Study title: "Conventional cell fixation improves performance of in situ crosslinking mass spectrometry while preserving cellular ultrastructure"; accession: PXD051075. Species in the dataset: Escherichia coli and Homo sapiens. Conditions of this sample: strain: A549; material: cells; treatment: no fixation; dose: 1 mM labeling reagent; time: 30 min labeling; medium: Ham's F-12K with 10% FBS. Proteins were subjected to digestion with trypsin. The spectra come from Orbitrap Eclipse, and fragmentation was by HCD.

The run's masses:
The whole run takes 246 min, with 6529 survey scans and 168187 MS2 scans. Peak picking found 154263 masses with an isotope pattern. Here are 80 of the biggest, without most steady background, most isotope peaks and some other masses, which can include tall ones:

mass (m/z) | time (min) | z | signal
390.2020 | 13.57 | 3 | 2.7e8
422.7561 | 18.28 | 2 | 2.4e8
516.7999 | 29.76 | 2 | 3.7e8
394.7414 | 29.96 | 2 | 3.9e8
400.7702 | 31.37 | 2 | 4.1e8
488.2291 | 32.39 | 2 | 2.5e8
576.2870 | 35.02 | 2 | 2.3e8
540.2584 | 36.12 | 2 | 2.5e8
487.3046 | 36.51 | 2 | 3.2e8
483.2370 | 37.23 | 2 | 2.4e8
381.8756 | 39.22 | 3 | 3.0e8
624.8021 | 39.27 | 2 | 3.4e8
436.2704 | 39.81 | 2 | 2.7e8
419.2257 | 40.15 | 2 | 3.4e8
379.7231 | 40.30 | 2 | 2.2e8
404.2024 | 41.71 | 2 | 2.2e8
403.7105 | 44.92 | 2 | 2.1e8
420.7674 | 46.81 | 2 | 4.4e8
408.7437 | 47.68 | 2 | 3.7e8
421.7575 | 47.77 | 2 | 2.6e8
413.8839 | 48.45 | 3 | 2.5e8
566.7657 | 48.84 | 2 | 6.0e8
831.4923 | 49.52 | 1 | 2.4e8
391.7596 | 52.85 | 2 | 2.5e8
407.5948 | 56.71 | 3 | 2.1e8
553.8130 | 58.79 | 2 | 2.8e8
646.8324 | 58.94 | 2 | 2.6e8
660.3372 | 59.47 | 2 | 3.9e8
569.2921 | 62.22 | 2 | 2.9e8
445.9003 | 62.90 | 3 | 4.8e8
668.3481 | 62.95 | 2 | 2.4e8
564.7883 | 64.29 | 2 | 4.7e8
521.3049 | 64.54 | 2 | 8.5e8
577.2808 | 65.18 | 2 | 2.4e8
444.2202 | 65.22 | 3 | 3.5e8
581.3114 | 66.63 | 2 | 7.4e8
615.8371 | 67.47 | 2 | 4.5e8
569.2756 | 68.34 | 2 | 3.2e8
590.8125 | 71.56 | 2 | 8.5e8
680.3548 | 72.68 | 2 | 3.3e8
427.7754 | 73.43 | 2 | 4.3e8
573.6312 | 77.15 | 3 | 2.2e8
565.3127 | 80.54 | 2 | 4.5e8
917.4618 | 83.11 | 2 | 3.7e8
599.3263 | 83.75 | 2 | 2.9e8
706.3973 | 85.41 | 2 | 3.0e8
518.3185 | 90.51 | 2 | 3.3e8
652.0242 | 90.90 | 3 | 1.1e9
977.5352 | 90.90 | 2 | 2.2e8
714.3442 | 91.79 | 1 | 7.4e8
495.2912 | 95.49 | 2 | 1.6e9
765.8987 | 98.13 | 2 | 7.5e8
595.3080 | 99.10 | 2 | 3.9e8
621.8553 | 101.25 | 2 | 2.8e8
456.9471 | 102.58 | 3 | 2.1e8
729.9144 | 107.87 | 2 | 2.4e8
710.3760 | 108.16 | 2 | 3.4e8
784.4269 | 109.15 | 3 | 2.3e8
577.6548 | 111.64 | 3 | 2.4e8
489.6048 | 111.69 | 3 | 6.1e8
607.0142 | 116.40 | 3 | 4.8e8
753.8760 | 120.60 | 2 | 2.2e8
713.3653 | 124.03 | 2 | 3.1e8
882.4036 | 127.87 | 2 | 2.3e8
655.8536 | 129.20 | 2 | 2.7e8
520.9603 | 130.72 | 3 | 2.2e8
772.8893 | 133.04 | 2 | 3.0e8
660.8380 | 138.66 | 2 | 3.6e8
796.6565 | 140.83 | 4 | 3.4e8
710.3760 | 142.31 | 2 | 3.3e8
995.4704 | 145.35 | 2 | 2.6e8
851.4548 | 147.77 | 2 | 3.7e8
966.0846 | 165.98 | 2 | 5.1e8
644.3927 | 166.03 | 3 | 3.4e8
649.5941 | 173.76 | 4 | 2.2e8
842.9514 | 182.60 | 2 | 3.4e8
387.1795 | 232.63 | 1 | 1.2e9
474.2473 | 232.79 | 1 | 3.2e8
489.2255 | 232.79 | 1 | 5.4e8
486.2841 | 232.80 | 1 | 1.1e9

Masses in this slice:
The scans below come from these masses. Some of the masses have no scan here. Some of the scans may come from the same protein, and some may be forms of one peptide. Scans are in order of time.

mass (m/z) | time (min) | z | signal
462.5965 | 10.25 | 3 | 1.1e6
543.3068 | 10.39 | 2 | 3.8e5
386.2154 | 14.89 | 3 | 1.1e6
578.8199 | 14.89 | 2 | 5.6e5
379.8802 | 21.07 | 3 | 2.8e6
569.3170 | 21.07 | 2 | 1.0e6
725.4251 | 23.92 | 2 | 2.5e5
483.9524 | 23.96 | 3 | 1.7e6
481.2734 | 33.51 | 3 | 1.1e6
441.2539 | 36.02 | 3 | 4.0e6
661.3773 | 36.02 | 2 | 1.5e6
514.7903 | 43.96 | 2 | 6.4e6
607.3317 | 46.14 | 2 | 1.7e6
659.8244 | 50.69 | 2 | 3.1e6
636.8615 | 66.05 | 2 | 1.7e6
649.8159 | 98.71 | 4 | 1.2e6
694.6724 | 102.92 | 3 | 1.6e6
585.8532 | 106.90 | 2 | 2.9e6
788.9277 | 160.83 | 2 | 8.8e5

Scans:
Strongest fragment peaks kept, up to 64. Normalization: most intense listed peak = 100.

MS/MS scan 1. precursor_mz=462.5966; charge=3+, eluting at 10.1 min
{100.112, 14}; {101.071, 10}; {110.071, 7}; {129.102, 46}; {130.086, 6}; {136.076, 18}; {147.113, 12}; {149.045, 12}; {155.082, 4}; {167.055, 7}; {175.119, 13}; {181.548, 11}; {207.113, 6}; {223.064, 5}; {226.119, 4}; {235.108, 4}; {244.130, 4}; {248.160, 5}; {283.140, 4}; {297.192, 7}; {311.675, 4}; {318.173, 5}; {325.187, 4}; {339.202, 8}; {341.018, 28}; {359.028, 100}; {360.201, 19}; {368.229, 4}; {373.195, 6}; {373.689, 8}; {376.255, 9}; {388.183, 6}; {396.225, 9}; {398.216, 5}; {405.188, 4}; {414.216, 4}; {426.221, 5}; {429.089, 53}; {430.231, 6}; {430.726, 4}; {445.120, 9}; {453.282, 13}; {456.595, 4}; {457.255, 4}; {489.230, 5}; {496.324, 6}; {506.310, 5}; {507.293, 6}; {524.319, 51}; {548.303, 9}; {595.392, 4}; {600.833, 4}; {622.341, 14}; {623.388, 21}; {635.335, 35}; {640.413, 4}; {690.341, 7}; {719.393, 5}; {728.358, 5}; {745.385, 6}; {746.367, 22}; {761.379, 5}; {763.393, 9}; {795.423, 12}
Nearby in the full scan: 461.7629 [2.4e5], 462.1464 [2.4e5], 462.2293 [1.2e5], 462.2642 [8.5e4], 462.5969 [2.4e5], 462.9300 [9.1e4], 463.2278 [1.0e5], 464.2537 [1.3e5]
Peaks accounted for: 101.07: Imm-Q | 129.10: y1-H2O | 130.09: y1-NH3 | 147.11: y1 | 248.16: y2 | 318.17: y6(2+) | 325.19: int GPGL | 339.20: int PGLA | 373.20: y7-H2O(2+) | 373.69: y7-NH3(2+) | 376.26: y3 | 388.18: int SGDK | 453.28: b5 | 456.60: p-H2O(3+) | 496.32: a6 | 506.31: b6-H2O | 507.29: b6-NH3 | 524.32: b6 | 548.30: y5 | 595.39: a7 | 600.83: y12(2+) | 623.39: b7 | 635.34: y6 | 745.39: y7-H2O | 746.37: y7-NH3 | 763.39: y7
Proposed peptide: KGPGLAVQSGDKTK
Confidence: confident

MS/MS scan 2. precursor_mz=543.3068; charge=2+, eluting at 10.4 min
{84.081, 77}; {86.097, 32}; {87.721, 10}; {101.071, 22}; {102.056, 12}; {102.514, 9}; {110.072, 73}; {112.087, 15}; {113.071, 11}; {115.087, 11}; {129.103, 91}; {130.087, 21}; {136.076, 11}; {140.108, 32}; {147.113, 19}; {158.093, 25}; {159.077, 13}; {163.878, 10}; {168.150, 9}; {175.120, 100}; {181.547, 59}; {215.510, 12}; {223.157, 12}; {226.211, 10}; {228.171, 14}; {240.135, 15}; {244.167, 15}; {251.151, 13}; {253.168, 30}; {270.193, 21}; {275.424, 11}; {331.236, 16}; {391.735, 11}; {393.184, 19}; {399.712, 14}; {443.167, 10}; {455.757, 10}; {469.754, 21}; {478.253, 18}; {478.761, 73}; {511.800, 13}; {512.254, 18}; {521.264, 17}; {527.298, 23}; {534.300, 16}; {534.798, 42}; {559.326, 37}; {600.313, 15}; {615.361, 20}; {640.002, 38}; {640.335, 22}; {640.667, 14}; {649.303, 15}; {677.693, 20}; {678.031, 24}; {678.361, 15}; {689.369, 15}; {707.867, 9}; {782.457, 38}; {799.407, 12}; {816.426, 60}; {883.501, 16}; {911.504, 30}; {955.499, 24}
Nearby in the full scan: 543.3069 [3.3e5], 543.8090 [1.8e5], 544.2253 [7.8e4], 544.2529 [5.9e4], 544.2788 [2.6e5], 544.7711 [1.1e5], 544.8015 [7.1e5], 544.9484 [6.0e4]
Peaks accounted for: 86.10: Imm-L/I | 101.07: Imm-Q | 102.06: Imm-E | 112.09: Imm-R-NH3 | 158.09: y1-NH3 | 175.12: y1 | 253.17: b2-NH3 | 270.19: b2 | 391.74: b6(2+) | 399.71: y6-H2O(2+) | 478.25: y7-NH3(2+) | 527.30: b4 | 534.30: p-H2O(2+) | 534.80: p-NH3(2+) | 559.33: y4 | 782.46: b6 | 799.41: y6-NH3 | 816.43: y6 | 883.50: a7 | 911.50: b7 | 955.50: y7-NH3
Proposed peptide: LRQEAK[Propionyl]ER
Confidence: probable

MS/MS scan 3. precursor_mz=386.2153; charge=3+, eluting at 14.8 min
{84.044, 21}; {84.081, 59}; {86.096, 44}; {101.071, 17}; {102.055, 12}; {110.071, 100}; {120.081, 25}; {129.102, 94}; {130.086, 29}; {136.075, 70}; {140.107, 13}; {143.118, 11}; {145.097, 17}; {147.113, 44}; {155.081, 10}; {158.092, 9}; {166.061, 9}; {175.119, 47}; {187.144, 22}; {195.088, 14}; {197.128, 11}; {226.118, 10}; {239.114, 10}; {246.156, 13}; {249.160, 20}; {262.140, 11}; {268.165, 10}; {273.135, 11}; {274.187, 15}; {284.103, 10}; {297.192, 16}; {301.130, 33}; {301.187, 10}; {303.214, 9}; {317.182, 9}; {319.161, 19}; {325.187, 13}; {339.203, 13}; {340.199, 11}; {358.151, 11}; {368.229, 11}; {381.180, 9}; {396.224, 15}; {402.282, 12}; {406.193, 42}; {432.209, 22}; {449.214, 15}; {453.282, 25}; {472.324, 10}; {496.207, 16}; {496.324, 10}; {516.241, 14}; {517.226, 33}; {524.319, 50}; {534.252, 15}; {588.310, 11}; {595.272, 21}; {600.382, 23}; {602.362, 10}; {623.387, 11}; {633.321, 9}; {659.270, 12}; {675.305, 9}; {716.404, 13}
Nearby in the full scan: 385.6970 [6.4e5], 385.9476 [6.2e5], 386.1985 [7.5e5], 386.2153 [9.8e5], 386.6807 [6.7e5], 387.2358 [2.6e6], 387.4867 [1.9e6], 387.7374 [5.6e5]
Compared with scan 1, this peptide measures about 229.14 Da lighter. Shared peaks include scan 1's b5, b6, b7 and y1. Moved by the same mass: scan 1's y5 to 319.16 (y3 here), y6 to 406.19 (y4 here), y7 to 534.25 (y5 here).
Peaks accounted for: 84.04: Imm-Q-NH3 | 84.08: Imm-K-NH3 | 86.10: Imm-L/I | 101.07: Imm-Q | 129.10: y1-H2O | 130.09: y1-NH3 | 147.11: y1 | 195.09: y4-NH3(2+) | 262.14: y2 | 268.17: int PGL | 319.16: y3 | 325.19: int GPGL | 339.20: int PGLA | 340.20: b4 | 406.19: y4 | 453.28: b5 | 496.32: a6 | 516.24: y5-H2O | 517.23: y5-NH3 | 524.32: b6 | 534.25: y5 | 623.39: b7 | 633.32: y6
Proposed peptide: KGPGLAVQSGDK
Confidence: confident

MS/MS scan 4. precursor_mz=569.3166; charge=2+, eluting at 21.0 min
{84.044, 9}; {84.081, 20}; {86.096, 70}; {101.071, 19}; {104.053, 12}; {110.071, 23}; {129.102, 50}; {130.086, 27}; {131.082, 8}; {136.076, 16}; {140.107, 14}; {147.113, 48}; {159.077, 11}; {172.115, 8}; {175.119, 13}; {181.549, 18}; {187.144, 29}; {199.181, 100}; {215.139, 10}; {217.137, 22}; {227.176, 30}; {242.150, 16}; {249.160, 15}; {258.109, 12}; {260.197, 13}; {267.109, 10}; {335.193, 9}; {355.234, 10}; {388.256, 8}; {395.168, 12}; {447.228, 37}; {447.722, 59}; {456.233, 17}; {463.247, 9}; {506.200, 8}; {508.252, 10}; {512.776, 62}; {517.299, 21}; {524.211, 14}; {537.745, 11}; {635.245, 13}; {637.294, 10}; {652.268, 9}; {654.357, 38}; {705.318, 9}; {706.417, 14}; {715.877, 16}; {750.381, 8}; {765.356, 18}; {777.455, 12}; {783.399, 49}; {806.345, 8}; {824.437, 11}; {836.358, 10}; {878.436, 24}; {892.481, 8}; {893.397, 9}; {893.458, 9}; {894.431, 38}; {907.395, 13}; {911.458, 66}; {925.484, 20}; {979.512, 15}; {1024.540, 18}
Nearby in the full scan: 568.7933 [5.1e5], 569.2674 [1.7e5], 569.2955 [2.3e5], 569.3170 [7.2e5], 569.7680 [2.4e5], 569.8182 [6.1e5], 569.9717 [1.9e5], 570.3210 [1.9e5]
Peaks accounted for: 84.04: Imm-E-H2O | 84.08: Imm-K-NH3 | 86.10: Imm-L/I | 101.07: Imm-Q | 110.07: Imm-H | 129.10: y1-H2O | 130.09: y1-NH3 | 147.11: y1 | 199.18: a2 | 227.18: b2 | 242.15: int LQ | 258.11: int QE | 260.20: y2 | 267.11: int EH | 355.23: b3 | 388.26: y3 | 395.17: int QEH | 447.23: y7-H2O(2+) | 447.72: y7-NH3(2+) | 456.23: y7(2+) | 508.25: int LQEH | 512.78: y8(2+) | 517.30: y4 | 524.21: int QEHE | 654.36: y5 | 750.38: b6 | 783.40: y6 | 878.44: b7 | 894.43: y7-NH3 | 911.46: y7 | 1024.54: y8
Proposed peptide: ILQEHEQIK
Confidence: confident

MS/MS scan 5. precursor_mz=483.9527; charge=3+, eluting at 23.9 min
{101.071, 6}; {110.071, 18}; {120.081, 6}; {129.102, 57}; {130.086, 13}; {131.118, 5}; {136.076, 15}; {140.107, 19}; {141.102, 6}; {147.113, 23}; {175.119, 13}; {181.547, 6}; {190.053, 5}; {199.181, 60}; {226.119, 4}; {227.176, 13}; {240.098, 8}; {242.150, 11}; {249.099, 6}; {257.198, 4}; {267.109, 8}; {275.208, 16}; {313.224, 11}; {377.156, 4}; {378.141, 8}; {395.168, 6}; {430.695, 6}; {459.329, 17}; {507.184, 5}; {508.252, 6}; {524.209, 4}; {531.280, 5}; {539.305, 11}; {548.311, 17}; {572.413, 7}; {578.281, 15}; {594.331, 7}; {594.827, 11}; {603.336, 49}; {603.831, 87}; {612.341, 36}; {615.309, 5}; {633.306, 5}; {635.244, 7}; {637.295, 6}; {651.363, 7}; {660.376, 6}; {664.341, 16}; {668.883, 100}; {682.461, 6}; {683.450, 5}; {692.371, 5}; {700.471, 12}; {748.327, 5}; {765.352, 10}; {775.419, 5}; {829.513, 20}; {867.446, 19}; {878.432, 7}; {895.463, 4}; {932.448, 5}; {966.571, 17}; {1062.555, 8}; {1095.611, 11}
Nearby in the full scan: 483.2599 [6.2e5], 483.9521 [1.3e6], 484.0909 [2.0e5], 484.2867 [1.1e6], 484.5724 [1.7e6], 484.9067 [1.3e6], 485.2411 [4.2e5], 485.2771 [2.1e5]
Against scan 4, the neutral mass is about 312.22 Da heavier. The peaks in common include scan 4's b2, b7 and y1. Shifted by that mass: that scan's y2 to 572.41 (y4 here), y3 to 700.47 (y5 here), y4 to 829.51 (y6 here), y5 to 966.57 (y7 here), y6 to 1095.61 (y8 here).
Peaks accounted for: 101.07: Imm-Q | 110.07: Imm-H | 129.10: y1-H2O | 130.09: y1-NH3 | 147.11: y1 | 199.18: a2 | 227.18: b2 | 242.15: int LQ | 249.10: int EH-H2O | 257.20: y2-H2O | 267.11: int EH | 275.21: y2 | 313.22: int K[Propionyl]K | 377.16: int QEH-H2O | 395.17: int QEH | 459.33: y3 | 508.25: int LQEH | 524.21: int QEHE | 539.31: y8-H2O(2+) | 548.31: y8(2+) | 572.41: y4 | 603.83: y9-NH3(2+) | 612.34: y9(2+) | 660.38: y10-NH3(2+) | 668.88: y10(2+) | 683.45: y5-NH3 | 700.47: y5 | 829.51: y6 | 878.43: b7 | 966.57: y7 | 1095.61: y8
Proposed peptide: ILQEHEQIK[Propionyl]KK
Confidence: probable

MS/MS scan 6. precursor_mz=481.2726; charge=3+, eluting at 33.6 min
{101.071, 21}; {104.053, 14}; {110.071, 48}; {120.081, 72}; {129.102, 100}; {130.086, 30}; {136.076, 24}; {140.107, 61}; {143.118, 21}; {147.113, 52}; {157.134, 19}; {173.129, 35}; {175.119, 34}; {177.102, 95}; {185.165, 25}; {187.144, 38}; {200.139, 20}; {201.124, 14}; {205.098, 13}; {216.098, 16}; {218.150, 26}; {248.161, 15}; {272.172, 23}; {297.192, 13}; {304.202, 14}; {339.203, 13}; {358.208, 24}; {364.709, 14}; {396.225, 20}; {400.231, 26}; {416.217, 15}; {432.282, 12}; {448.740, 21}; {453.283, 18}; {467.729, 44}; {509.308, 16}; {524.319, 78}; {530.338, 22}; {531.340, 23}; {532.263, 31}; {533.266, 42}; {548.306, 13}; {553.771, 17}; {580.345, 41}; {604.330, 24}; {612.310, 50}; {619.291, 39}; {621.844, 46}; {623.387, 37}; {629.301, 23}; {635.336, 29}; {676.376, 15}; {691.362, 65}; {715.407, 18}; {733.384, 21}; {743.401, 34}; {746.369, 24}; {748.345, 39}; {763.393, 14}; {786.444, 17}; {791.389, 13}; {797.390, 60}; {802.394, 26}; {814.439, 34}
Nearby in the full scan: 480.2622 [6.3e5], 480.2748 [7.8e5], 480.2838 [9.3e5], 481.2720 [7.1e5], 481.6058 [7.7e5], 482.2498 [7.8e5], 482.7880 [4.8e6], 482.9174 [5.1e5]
Peaks accounted for: 101.07: Imm-Q | 129.10: y1-H2O | 130.09: y1-NH3 | 147.11: y1 | 248.16: y2 | 432.28: y3 | 453.28: b5 | 524.32: b6 | 604.33: y5 | 623.39: b7 | 691.36: y6 | 802.39: y7-NH3
Proposed peptide: KGPGLAVQSGDK[Propionyl]TK
Confidence: possible

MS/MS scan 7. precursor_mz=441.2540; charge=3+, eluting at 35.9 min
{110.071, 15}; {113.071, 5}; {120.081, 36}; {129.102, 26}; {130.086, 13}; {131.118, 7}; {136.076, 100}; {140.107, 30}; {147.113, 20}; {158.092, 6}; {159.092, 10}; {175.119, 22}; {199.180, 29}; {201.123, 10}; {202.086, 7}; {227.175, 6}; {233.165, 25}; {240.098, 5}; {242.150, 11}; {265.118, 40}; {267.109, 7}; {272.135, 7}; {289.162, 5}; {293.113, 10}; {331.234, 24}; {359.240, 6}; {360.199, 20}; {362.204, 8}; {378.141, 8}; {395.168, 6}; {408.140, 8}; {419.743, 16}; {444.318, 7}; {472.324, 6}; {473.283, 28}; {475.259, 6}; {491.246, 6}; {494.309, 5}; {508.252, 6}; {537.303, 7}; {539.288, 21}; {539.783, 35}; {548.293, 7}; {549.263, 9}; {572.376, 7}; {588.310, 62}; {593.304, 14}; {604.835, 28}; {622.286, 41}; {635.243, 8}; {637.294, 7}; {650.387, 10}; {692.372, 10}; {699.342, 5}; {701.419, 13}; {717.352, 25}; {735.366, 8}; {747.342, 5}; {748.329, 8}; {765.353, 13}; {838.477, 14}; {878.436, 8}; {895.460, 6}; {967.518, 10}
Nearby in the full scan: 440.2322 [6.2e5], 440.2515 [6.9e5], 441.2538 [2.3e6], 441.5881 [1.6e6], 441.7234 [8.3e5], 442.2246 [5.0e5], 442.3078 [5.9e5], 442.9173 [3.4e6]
Compared with scan 5, this peptide measures about 128.10 Da lighter. Recurring here: scan 5's b2, b7 and y1. Shifted by that mass: scan 5's y3 to 331.23 (y2 here), y4 to 444.32 (y3 here), y5 to 572.38 (y4 here), y6 to 701.42 (y5 here), y7 to 838.48 (y6 here).
Peaks accounted for: 110.07: Imm-H | 129.10: y1-H2O | 130.09: y1-NH3 | 147.11: y1 | 199.18: a2 | 227.18: b2 | 331.23: y2 | 395.17: int QEH | 419.74: y6(2+) | 444.32: y3 | 475.26: y7-H2O(2+) | 508.25: int LQEH | 539.29: y8-H2O(2+) | 539.78: y8-NH3(2+) | 548.29: y8(2+) | 572.38: y4 | 604.84: y9(2+) | 701.42: y5 | 838.48: y6 | 878.44: b7 | 967.52: y7
Proposed peptide: ILQEHEQIK[Propionyl]K
Confidence: probable

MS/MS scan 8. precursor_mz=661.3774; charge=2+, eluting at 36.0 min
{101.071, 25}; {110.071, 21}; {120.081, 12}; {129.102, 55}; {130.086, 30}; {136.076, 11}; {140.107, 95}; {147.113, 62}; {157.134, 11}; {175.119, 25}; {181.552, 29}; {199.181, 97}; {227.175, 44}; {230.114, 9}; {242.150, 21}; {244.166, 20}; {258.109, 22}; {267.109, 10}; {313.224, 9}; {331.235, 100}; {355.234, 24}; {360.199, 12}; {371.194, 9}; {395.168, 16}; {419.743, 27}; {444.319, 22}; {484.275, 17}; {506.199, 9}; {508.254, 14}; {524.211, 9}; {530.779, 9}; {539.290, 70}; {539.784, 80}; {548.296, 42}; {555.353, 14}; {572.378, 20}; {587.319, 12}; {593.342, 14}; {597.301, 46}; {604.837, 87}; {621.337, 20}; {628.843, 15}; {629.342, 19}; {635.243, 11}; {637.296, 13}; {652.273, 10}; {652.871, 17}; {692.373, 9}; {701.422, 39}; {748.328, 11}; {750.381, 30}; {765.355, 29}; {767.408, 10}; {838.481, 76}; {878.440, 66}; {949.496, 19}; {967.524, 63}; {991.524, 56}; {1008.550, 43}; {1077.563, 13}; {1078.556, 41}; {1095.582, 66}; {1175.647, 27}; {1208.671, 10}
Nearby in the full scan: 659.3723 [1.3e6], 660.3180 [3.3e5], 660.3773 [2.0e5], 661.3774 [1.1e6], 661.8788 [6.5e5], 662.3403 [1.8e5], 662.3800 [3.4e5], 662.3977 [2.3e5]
Same neutral mass as scan 7, at another charge and at about the same time. Recurring here: scan 7's y3, y4, y5, y6, y6(2+), y7, y8(2+) and y9(2+).
Peaks accounted for: 101.07: Imm-Q | 110.07: Imm-H | 129.10: y1-H2O | 130.09: y1-NH3 | 147.11: y1 | 199.18: a2 | 227.18: b2 | 230.11: int QE-CO | 242.15: int LQ | 258.11: int QE | 267.11: int EH | 313.22: y2-H2O | 331.24: y2 | 355.23: b3 | 371.19: int LQE | 395.17: int QEH | 419.74: y6(2+) | 444.32: y3 | 484.28: b4 | 508.25: int LQEH | 524.21: int QEHE | 539.29: y8-H2O(2+) | 539.78: y8-NH3(2+) | 548.30: y8(2+) | 555.35: y4-NH3 | 572.38: y4 | 593.34: a5 | 604.84: y9(2+) | 621.34: b5 | 652.87: p-NH3(2+) | 701.42: y5 | 750.38: b6 | 838.48: y6 | 878.44: b7 | 967.52: y7 | 991.52: b8 | 1077.56: y8-H2O | 1078.56: y8-NH3 | 1095.58: y8 | 1175.65: b9 | 1208.67: y9
Proposed peptide: ILQEHEQIK[Propionyl]K
Confidence: probable

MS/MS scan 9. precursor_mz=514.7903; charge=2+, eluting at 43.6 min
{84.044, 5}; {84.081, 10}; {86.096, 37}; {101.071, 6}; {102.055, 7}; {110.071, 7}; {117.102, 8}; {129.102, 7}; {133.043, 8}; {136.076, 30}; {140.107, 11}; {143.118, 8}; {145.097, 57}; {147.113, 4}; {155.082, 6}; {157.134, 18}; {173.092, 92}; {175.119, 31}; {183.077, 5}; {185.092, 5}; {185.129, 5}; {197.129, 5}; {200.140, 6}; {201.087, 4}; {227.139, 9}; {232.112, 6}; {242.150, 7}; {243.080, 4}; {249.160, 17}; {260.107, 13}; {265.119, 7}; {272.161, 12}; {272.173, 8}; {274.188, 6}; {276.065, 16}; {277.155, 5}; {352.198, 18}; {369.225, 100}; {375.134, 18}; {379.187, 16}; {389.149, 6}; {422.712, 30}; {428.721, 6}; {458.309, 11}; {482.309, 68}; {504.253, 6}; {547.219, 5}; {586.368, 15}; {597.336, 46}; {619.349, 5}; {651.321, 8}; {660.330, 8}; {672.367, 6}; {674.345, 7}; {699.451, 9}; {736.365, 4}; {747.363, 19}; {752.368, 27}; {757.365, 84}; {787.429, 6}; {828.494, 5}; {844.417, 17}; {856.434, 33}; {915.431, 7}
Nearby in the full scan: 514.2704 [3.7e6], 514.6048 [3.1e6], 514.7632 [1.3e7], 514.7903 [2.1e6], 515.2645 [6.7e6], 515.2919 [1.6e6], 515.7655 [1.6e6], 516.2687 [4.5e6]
Peaks accounted for: 84.04: Imm-E-H2O | 86.10: Imm-L/I | 101.07: Imm-Q | 102.06: a1 | 173.09: a2 | 175.12: y1 | 183.08: b2-H2O | 201.09: b2 | 274.19: y2 | 458.31: y3 | 586.37: y4 | 699.45: y5 | 828.49: y6
Proposed peptide: EAELQK[Propionyl]VR
Confidence: likely

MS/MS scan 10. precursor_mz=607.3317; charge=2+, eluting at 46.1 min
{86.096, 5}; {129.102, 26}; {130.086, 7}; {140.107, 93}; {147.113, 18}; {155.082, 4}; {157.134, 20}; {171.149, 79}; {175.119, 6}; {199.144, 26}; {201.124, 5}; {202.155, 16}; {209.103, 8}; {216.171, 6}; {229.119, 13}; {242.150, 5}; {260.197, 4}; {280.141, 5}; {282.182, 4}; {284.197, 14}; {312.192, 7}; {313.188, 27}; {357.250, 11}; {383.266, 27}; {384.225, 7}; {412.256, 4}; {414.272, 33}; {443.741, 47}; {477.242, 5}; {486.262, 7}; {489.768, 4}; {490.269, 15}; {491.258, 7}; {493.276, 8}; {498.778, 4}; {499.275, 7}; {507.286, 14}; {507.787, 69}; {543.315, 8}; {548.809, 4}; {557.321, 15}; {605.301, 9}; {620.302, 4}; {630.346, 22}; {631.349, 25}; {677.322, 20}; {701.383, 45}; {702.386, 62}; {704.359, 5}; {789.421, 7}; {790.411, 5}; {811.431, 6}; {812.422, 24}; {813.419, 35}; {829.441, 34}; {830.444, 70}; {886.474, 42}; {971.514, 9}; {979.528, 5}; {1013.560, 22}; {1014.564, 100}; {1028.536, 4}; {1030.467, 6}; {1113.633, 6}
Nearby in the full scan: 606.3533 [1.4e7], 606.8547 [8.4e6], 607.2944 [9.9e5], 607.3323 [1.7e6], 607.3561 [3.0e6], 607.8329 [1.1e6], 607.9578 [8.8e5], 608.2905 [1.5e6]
Peaks accounted for: 86.10: Imm-L/I | 129.10: y1-H2O | 130.09: y1-NH3 | 147.11: y1 | 157.13: a1 | 242.15: b2 | 486.26: y10(2+) | 704.36: y7 | 971.51: y10 | 1028.54: y11
Proposed peptide: K[Propionyl]GPGLAVQSGDK picked at isotope +1
Confidence: possible

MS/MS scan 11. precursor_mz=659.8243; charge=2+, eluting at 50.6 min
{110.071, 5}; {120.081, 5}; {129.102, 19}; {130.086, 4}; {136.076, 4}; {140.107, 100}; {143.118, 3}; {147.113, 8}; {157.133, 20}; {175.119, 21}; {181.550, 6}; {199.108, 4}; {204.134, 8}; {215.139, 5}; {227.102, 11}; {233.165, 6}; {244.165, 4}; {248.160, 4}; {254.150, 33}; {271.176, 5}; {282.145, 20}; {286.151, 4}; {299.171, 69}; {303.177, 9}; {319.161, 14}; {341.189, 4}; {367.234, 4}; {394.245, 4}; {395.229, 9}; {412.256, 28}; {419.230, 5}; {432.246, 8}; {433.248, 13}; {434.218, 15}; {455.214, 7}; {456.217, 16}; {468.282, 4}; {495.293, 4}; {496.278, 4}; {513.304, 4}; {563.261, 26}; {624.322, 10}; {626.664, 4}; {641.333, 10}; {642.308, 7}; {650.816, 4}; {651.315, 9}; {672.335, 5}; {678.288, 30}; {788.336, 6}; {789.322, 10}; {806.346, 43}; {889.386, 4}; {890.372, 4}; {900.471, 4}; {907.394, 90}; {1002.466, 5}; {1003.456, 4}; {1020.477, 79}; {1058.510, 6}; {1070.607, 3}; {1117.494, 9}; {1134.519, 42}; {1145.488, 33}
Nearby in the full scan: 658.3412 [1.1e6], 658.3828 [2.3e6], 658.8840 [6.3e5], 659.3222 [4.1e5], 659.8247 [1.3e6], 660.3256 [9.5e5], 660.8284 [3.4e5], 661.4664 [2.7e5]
Peaks accounted for: 157.13: a1 | 175.12: y1 | 215.14: int LT | 271.18: a2 | 282.15: b2-NH3 | 286.15: y2-NH3 | 299.17: b2 | 303.18: y2 | 394.25: b3-H2O | 395.23: b3-NH3 | 412.26: b3 | 434.22: y3 | 495.29: b4-H2O | 496.28: b4-NH3 | 513.30: b4 | 563.26: y4 | 650.82: p-H2O(2+) | 651.32: p-NH3(2+) | 678.29: y5 | 788.34: y6-H2O | 789.32: y6-NH3 | 806.35: y6 | 889.39: y7-H2O | 890.37: y7-NH3 | 907.39: y7 | 1002.47: y8-H2O | 1003.46: y8-NH3 | 1020.48: y8 | 1117.49: y9-NH3 | 1134.52: y9
Proposed peptide: K[Propionyl]NLTQDEMQR
Confidence: probable

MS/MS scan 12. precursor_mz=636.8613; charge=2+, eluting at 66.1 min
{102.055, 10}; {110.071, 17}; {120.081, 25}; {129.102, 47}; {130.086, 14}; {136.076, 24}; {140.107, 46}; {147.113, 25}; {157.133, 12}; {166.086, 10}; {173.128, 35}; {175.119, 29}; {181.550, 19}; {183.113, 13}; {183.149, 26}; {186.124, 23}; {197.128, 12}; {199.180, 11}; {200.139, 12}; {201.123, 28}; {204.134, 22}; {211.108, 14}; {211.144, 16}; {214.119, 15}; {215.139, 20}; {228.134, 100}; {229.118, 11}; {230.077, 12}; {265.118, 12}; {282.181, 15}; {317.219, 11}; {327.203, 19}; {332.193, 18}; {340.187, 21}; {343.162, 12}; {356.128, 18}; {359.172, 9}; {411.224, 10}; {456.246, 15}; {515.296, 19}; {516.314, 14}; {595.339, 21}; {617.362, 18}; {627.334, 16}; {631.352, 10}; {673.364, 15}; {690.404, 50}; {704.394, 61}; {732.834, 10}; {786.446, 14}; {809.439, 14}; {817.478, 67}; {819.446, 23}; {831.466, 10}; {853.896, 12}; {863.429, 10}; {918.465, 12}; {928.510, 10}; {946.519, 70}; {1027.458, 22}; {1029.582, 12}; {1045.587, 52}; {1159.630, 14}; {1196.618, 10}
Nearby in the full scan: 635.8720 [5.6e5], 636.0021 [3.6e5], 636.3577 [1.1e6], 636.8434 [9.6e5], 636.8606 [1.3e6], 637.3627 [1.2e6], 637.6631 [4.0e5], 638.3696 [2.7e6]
Peaks accounted for: 102.06: Imm-E | 129.10: y1-H2O | 130.09: y1-NH3 | 147.11: y1 | 200.14: a2 | 211.11: b2-NH3 | 228.13: b2 | 327.20: b3 | 332.19: y3 | 343.16: int NVE | 456.25: b4 | 516.31: y4 | 617.36: y5 | 704.39: y6 | 817.48: y7 | 928.51: y8-H2O | 946.52: y8 | 1045.59: y9 | 1159.63: y10
Proposed peptide: INVELSTK[Propionyl]GQK
Confidence: probable

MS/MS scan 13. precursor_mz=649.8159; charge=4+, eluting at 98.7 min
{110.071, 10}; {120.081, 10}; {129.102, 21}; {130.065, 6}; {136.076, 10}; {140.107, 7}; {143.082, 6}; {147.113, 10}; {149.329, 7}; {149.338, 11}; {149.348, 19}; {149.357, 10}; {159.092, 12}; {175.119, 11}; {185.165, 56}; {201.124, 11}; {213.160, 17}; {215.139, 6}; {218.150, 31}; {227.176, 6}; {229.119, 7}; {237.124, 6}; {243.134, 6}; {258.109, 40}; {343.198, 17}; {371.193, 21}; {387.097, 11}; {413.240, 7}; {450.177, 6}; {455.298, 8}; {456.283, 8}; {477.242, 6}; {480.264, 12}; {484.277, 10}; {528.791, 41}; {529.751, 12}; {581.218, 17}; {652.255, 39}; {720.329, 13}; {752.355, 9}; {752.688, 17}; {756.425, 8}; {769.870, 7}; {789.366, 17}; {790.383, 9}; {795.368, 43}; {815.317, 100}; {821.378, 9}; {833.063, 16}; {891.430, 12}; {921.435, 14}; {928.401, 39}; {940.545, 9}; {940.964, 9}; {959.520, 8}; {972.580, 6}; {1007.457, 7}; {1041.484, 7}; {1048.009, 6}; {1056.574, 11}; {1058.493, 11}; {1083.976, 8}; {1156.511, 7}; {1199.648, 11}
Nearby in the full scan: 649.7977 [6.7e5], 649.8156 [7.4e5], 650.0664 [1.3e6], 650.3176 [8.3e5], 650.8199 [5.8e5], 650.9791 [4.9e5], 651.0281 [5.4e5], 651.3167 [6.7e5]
Peaks accounted for: 110.07: Imm-H | 120.08: Imm-F | 129.10: y1-H2O | 136.08: Imm-Y | 147.11: y1 | 185.17: a2 | 201.12: y2-NH3 | 213.16: b2 | 218.15: y2 | 258.11: int ADA | 343.20: int VKD | 529.75: y9(2+) | 752.36: y19(3+) | 752.69: y19(3+) 13C | 795.37: y20(3+) | 833.06: y21(3+) | 891.43: y15(2+) | 921.44: y8 | 940.96: y16(2+) | 1041.48: b9-NH3 | 1048.01: y18(2+) | 1058.49: y9
Proposed peptide: VIEC[Carbamidomethyl]DVVKDYAFVHMEKEADAK
Confidence: confident

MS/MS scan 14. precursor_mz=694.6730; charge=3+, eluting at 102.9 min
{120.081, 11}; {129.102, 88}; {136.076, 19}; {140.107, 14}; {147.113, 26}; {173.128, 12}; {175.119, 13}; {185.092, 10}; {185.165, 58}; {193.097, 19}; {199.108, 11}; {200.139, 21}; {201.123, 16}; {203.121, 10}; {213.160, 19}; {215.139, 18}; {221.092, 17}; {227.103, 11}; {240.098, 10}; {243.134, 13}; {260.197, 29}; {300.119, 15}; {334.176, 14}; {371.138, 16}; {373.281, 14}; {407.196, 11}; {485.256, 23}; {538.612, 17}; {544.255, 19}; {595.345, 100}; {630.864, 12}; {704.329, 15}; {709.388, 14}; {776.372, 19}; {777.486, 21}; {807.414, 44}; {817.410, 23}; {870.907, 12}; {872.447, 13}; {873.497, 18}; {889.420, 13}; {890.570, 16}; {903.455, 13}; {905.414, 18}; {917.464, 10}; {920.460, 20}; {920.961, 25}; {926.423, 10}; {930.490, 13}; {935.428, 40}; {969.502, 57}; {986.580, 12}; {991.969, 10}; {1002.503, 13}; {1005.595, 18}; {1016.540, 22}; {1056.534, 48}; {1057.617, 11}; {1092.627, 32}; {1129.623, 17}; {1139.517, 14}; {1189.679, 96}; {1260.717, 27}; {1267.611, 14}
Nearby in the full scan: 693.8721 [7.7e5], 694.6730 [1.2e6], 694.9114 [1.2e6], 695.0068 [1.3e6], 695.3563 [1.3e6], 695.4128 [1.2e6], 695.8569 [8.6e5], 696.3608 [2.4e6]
Relative to scan 13, this peptide measures about 514.24 Da lighter. The peaks in common include that scan's b2 and y1. Shifted by that mass: scan 13's y8 to 407.20 (y3 here), y9 to 544.26 (y4 here).
Peaks accounted for: 120.08: Imm-F | 129.10: y1-H2O | 136.08: Imm-Y | 147.11: y1 | 185.17: a2 | 213.16: b2 | 407.20: y3 | 544.26: y4 | 870.91: y14(2+) | 926.42: y15-H2O(2+) | 935.43: y15(2+) | 991.97: y16(2+) | 1139.52: y9 | 1267.61: y10
Proposed peptide: VIEC[Carbamidomethyl]DVVKDYAFVHMEK
Confidence: confident
Looks chimeric with: KAPSDLYQIILK/2 at m/z 694.91, with 200.14: b2 | 260.20: y2 | 373.28: y3 | 777.49: y6 | 890.57: y7 | 903.46: b8 | 1005.60: y8 | 1016.54: b9 | 1092.63: y9 | 1129.62: b10 | 1189.68: y10 | 1260.72: y11

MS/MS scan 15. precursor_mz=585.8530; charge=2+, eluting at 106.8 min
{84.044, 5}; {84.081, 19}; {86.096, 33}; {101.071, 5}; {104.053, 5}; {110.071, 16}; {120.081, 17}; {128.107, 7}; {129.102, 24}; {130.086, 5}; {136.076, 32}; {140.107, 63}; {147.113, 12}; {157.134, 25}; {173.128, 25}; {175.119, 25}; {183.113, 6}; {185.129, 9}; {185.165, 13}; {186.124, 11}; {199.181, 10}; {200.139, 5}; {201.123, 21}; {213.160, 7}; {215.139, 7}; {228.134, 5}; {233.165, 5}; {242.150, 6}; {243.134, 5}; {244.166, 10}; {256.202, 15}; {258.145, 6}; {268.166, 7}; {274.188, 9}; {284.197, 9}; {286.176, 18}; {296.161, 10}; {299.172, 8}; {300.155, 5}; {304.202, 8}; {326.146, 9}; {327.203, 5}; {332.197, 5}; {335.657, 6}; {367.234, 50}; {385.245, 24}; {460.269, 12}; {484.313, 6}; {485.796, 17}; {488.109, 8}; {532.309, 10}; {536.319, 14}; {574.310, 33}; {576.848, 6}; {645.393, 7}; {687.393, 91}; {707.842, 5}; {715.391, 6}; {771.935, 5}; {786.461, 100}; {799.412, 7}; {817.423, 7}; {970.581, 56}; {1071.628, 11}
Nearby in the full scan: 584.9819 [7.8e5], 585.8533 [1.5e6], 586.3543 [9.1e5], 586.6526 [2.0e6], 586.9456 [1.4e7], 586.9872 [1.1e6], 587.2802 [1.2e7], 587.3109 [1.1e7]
Peaks accounted for: 86.10: Imm-L/I | 173.13: a2 | 175.12: y1 | 183.11: b2-H2O | 185.17: int VL-CO | 200.14: int LN-CO | 201.12: b2 | 213.16: int VL | 228.13: int LN | 256.20: int K[Propionyl]V-CO | 268.17: int TK[Propionyl]-H2O | 274.19: y2 | 284.20: int K[Propionyl]V | 286.18: int TK[Propionyl] | 327.20: int VLN | 367.23: b3-H2O | 385.25: b3 | 460.27: y3 | 484.31: b4 | 485.80: y7(2+) | 536.32: y8(2+) | 574.31: y4 | 576.85: p-H2O(2+) | 687.39: y5 | 786.46: y6 | 970.58: y7 | 1071.63: y8
Proposed peptide: VTK[Propionyl]VLNWVR
Confidence: probable

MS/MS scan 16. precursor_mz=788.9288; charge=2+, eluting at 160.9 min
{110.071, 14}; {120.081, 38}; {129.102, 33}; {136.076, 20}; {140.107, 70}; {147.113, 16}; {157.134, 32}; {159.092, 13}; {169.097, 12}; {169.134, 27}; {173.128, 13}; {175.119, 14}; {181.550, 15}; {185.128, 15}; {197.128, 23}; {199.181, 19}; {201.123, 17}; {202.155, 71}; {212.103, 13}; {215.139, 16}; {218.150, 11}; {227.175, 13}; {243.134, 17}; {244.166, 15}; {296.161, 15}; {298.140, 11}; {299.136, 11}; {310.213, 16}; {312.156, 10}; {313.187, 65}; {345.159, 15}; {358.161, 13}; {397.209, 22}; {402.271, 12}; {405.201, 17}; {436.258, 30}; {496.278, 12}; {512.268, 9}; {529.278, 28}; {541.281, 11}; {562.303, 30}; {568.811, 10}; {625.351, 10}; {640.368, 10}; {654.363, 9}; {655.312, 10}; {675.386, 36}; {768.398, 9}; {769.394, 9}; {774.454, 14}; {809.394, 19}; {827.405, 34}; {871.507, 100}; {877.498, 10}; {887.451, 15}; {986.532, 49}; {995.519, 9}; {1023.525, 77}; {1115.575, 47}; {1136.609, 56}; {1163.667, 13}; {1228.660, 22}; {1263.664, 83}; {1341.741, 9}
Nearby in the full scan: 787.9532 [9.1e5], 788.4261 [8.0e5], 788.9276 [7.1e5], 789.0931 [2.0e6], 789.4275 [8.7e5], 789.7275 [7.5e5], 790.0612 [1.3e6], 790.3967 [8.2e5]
Peaks accounted for: 129.10: y1-H2O | 136.08: Imm-Y | 147.11: y1 | 157.13: a1 | 296.16: b2-NH3 | 313.19: b2 | 655.31: y5 | 768.40: y6 | 769.39: y6 13C | 1263.66: y11
Proposed peptide: K[Propionyl]QPALDVLYDVMK picked at isotope +1
Confidence: possible

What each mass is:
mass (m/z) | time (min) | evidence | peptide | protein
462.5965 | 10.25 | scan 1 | KGPGLAVQSGDKTK | RBM14
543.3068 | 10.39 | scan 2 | LRQEAK[Propionyl]ER | EIF3A
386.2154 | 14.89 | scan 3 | KGPGLAVQSGDK | RBM14
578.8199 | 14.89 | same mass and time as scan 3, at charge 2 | KGPGLAVQSGDK | RBM14
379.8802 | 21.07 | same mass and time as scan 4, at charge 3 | ILQEHEQIK | EIF3A
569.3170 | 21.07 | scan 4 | ILQEHEQIK | EIF3A
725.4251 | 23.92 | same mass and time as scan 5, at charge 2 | ILQEHEQIK[Propionyl]KK | EIF3A
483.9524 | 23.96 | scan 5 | ILQEHEQIK[Propionyl]KK | EIF3A
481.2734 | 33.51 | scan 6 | KGPGLAVQSGDK[Propionyl]TK (only a guess) | RBM14, if the peptide is right
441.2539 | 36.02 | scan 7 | ILQEHEQIK[Propionyl]K | EIF3A
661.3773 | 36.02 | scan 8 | ILQEHEQIK[Propionyl]K | EIF3A
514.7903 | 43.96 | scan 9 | EAELQK[Propionyl]VR (uncertain) | EIF3A, if the peptide is right
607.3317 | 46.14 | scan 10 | K[Propionyl]GPGLAVQSGDK picked at isotope +1 (only a guess) | RBM14, if the peptide is right
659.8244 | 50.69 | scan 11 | K[Propionyl]NLTQDEMQR | EIF3A
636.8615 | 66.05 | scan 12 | INVELSTK[Propionyl]GQK | RBM14
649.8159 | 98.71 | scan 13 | VIEC[Carbamidomethyl]DVVKDYAFVHMEKEADAK | RBM14
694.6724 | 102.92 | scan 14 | VIEC[Carbamidomethyl]DVVKDYAFVHMEK | RBM14
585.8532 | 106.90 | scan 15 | VTK[Propionyl]VLNWVR | EIF3A
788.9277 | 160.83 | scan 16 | K[Propionyl]QPALDVLYDVMK picked at isotope +1 (only a guess) | EIF3A, if the peptide is right

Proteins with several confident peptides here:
- Scans 1, 3, 12, 13 and 14: 5 peptides of RNA-binding protein 14 (RBM14, Q96PK6). These scans cover residues 105-126 and 142-166 of its 669 residues. Scans 6 and 10 may belong here too.
- Scans 2, 4, 5, 7, 8, 11 and 15: 6 peptides of Eukaryotic translation initiation factor 3 subunit A (EIF3A, Q14152). These scans cover residues 308-317, 407-415, 612-619 and 624-634 of its 1382 residues. Scans 9 and 16 may belong here too.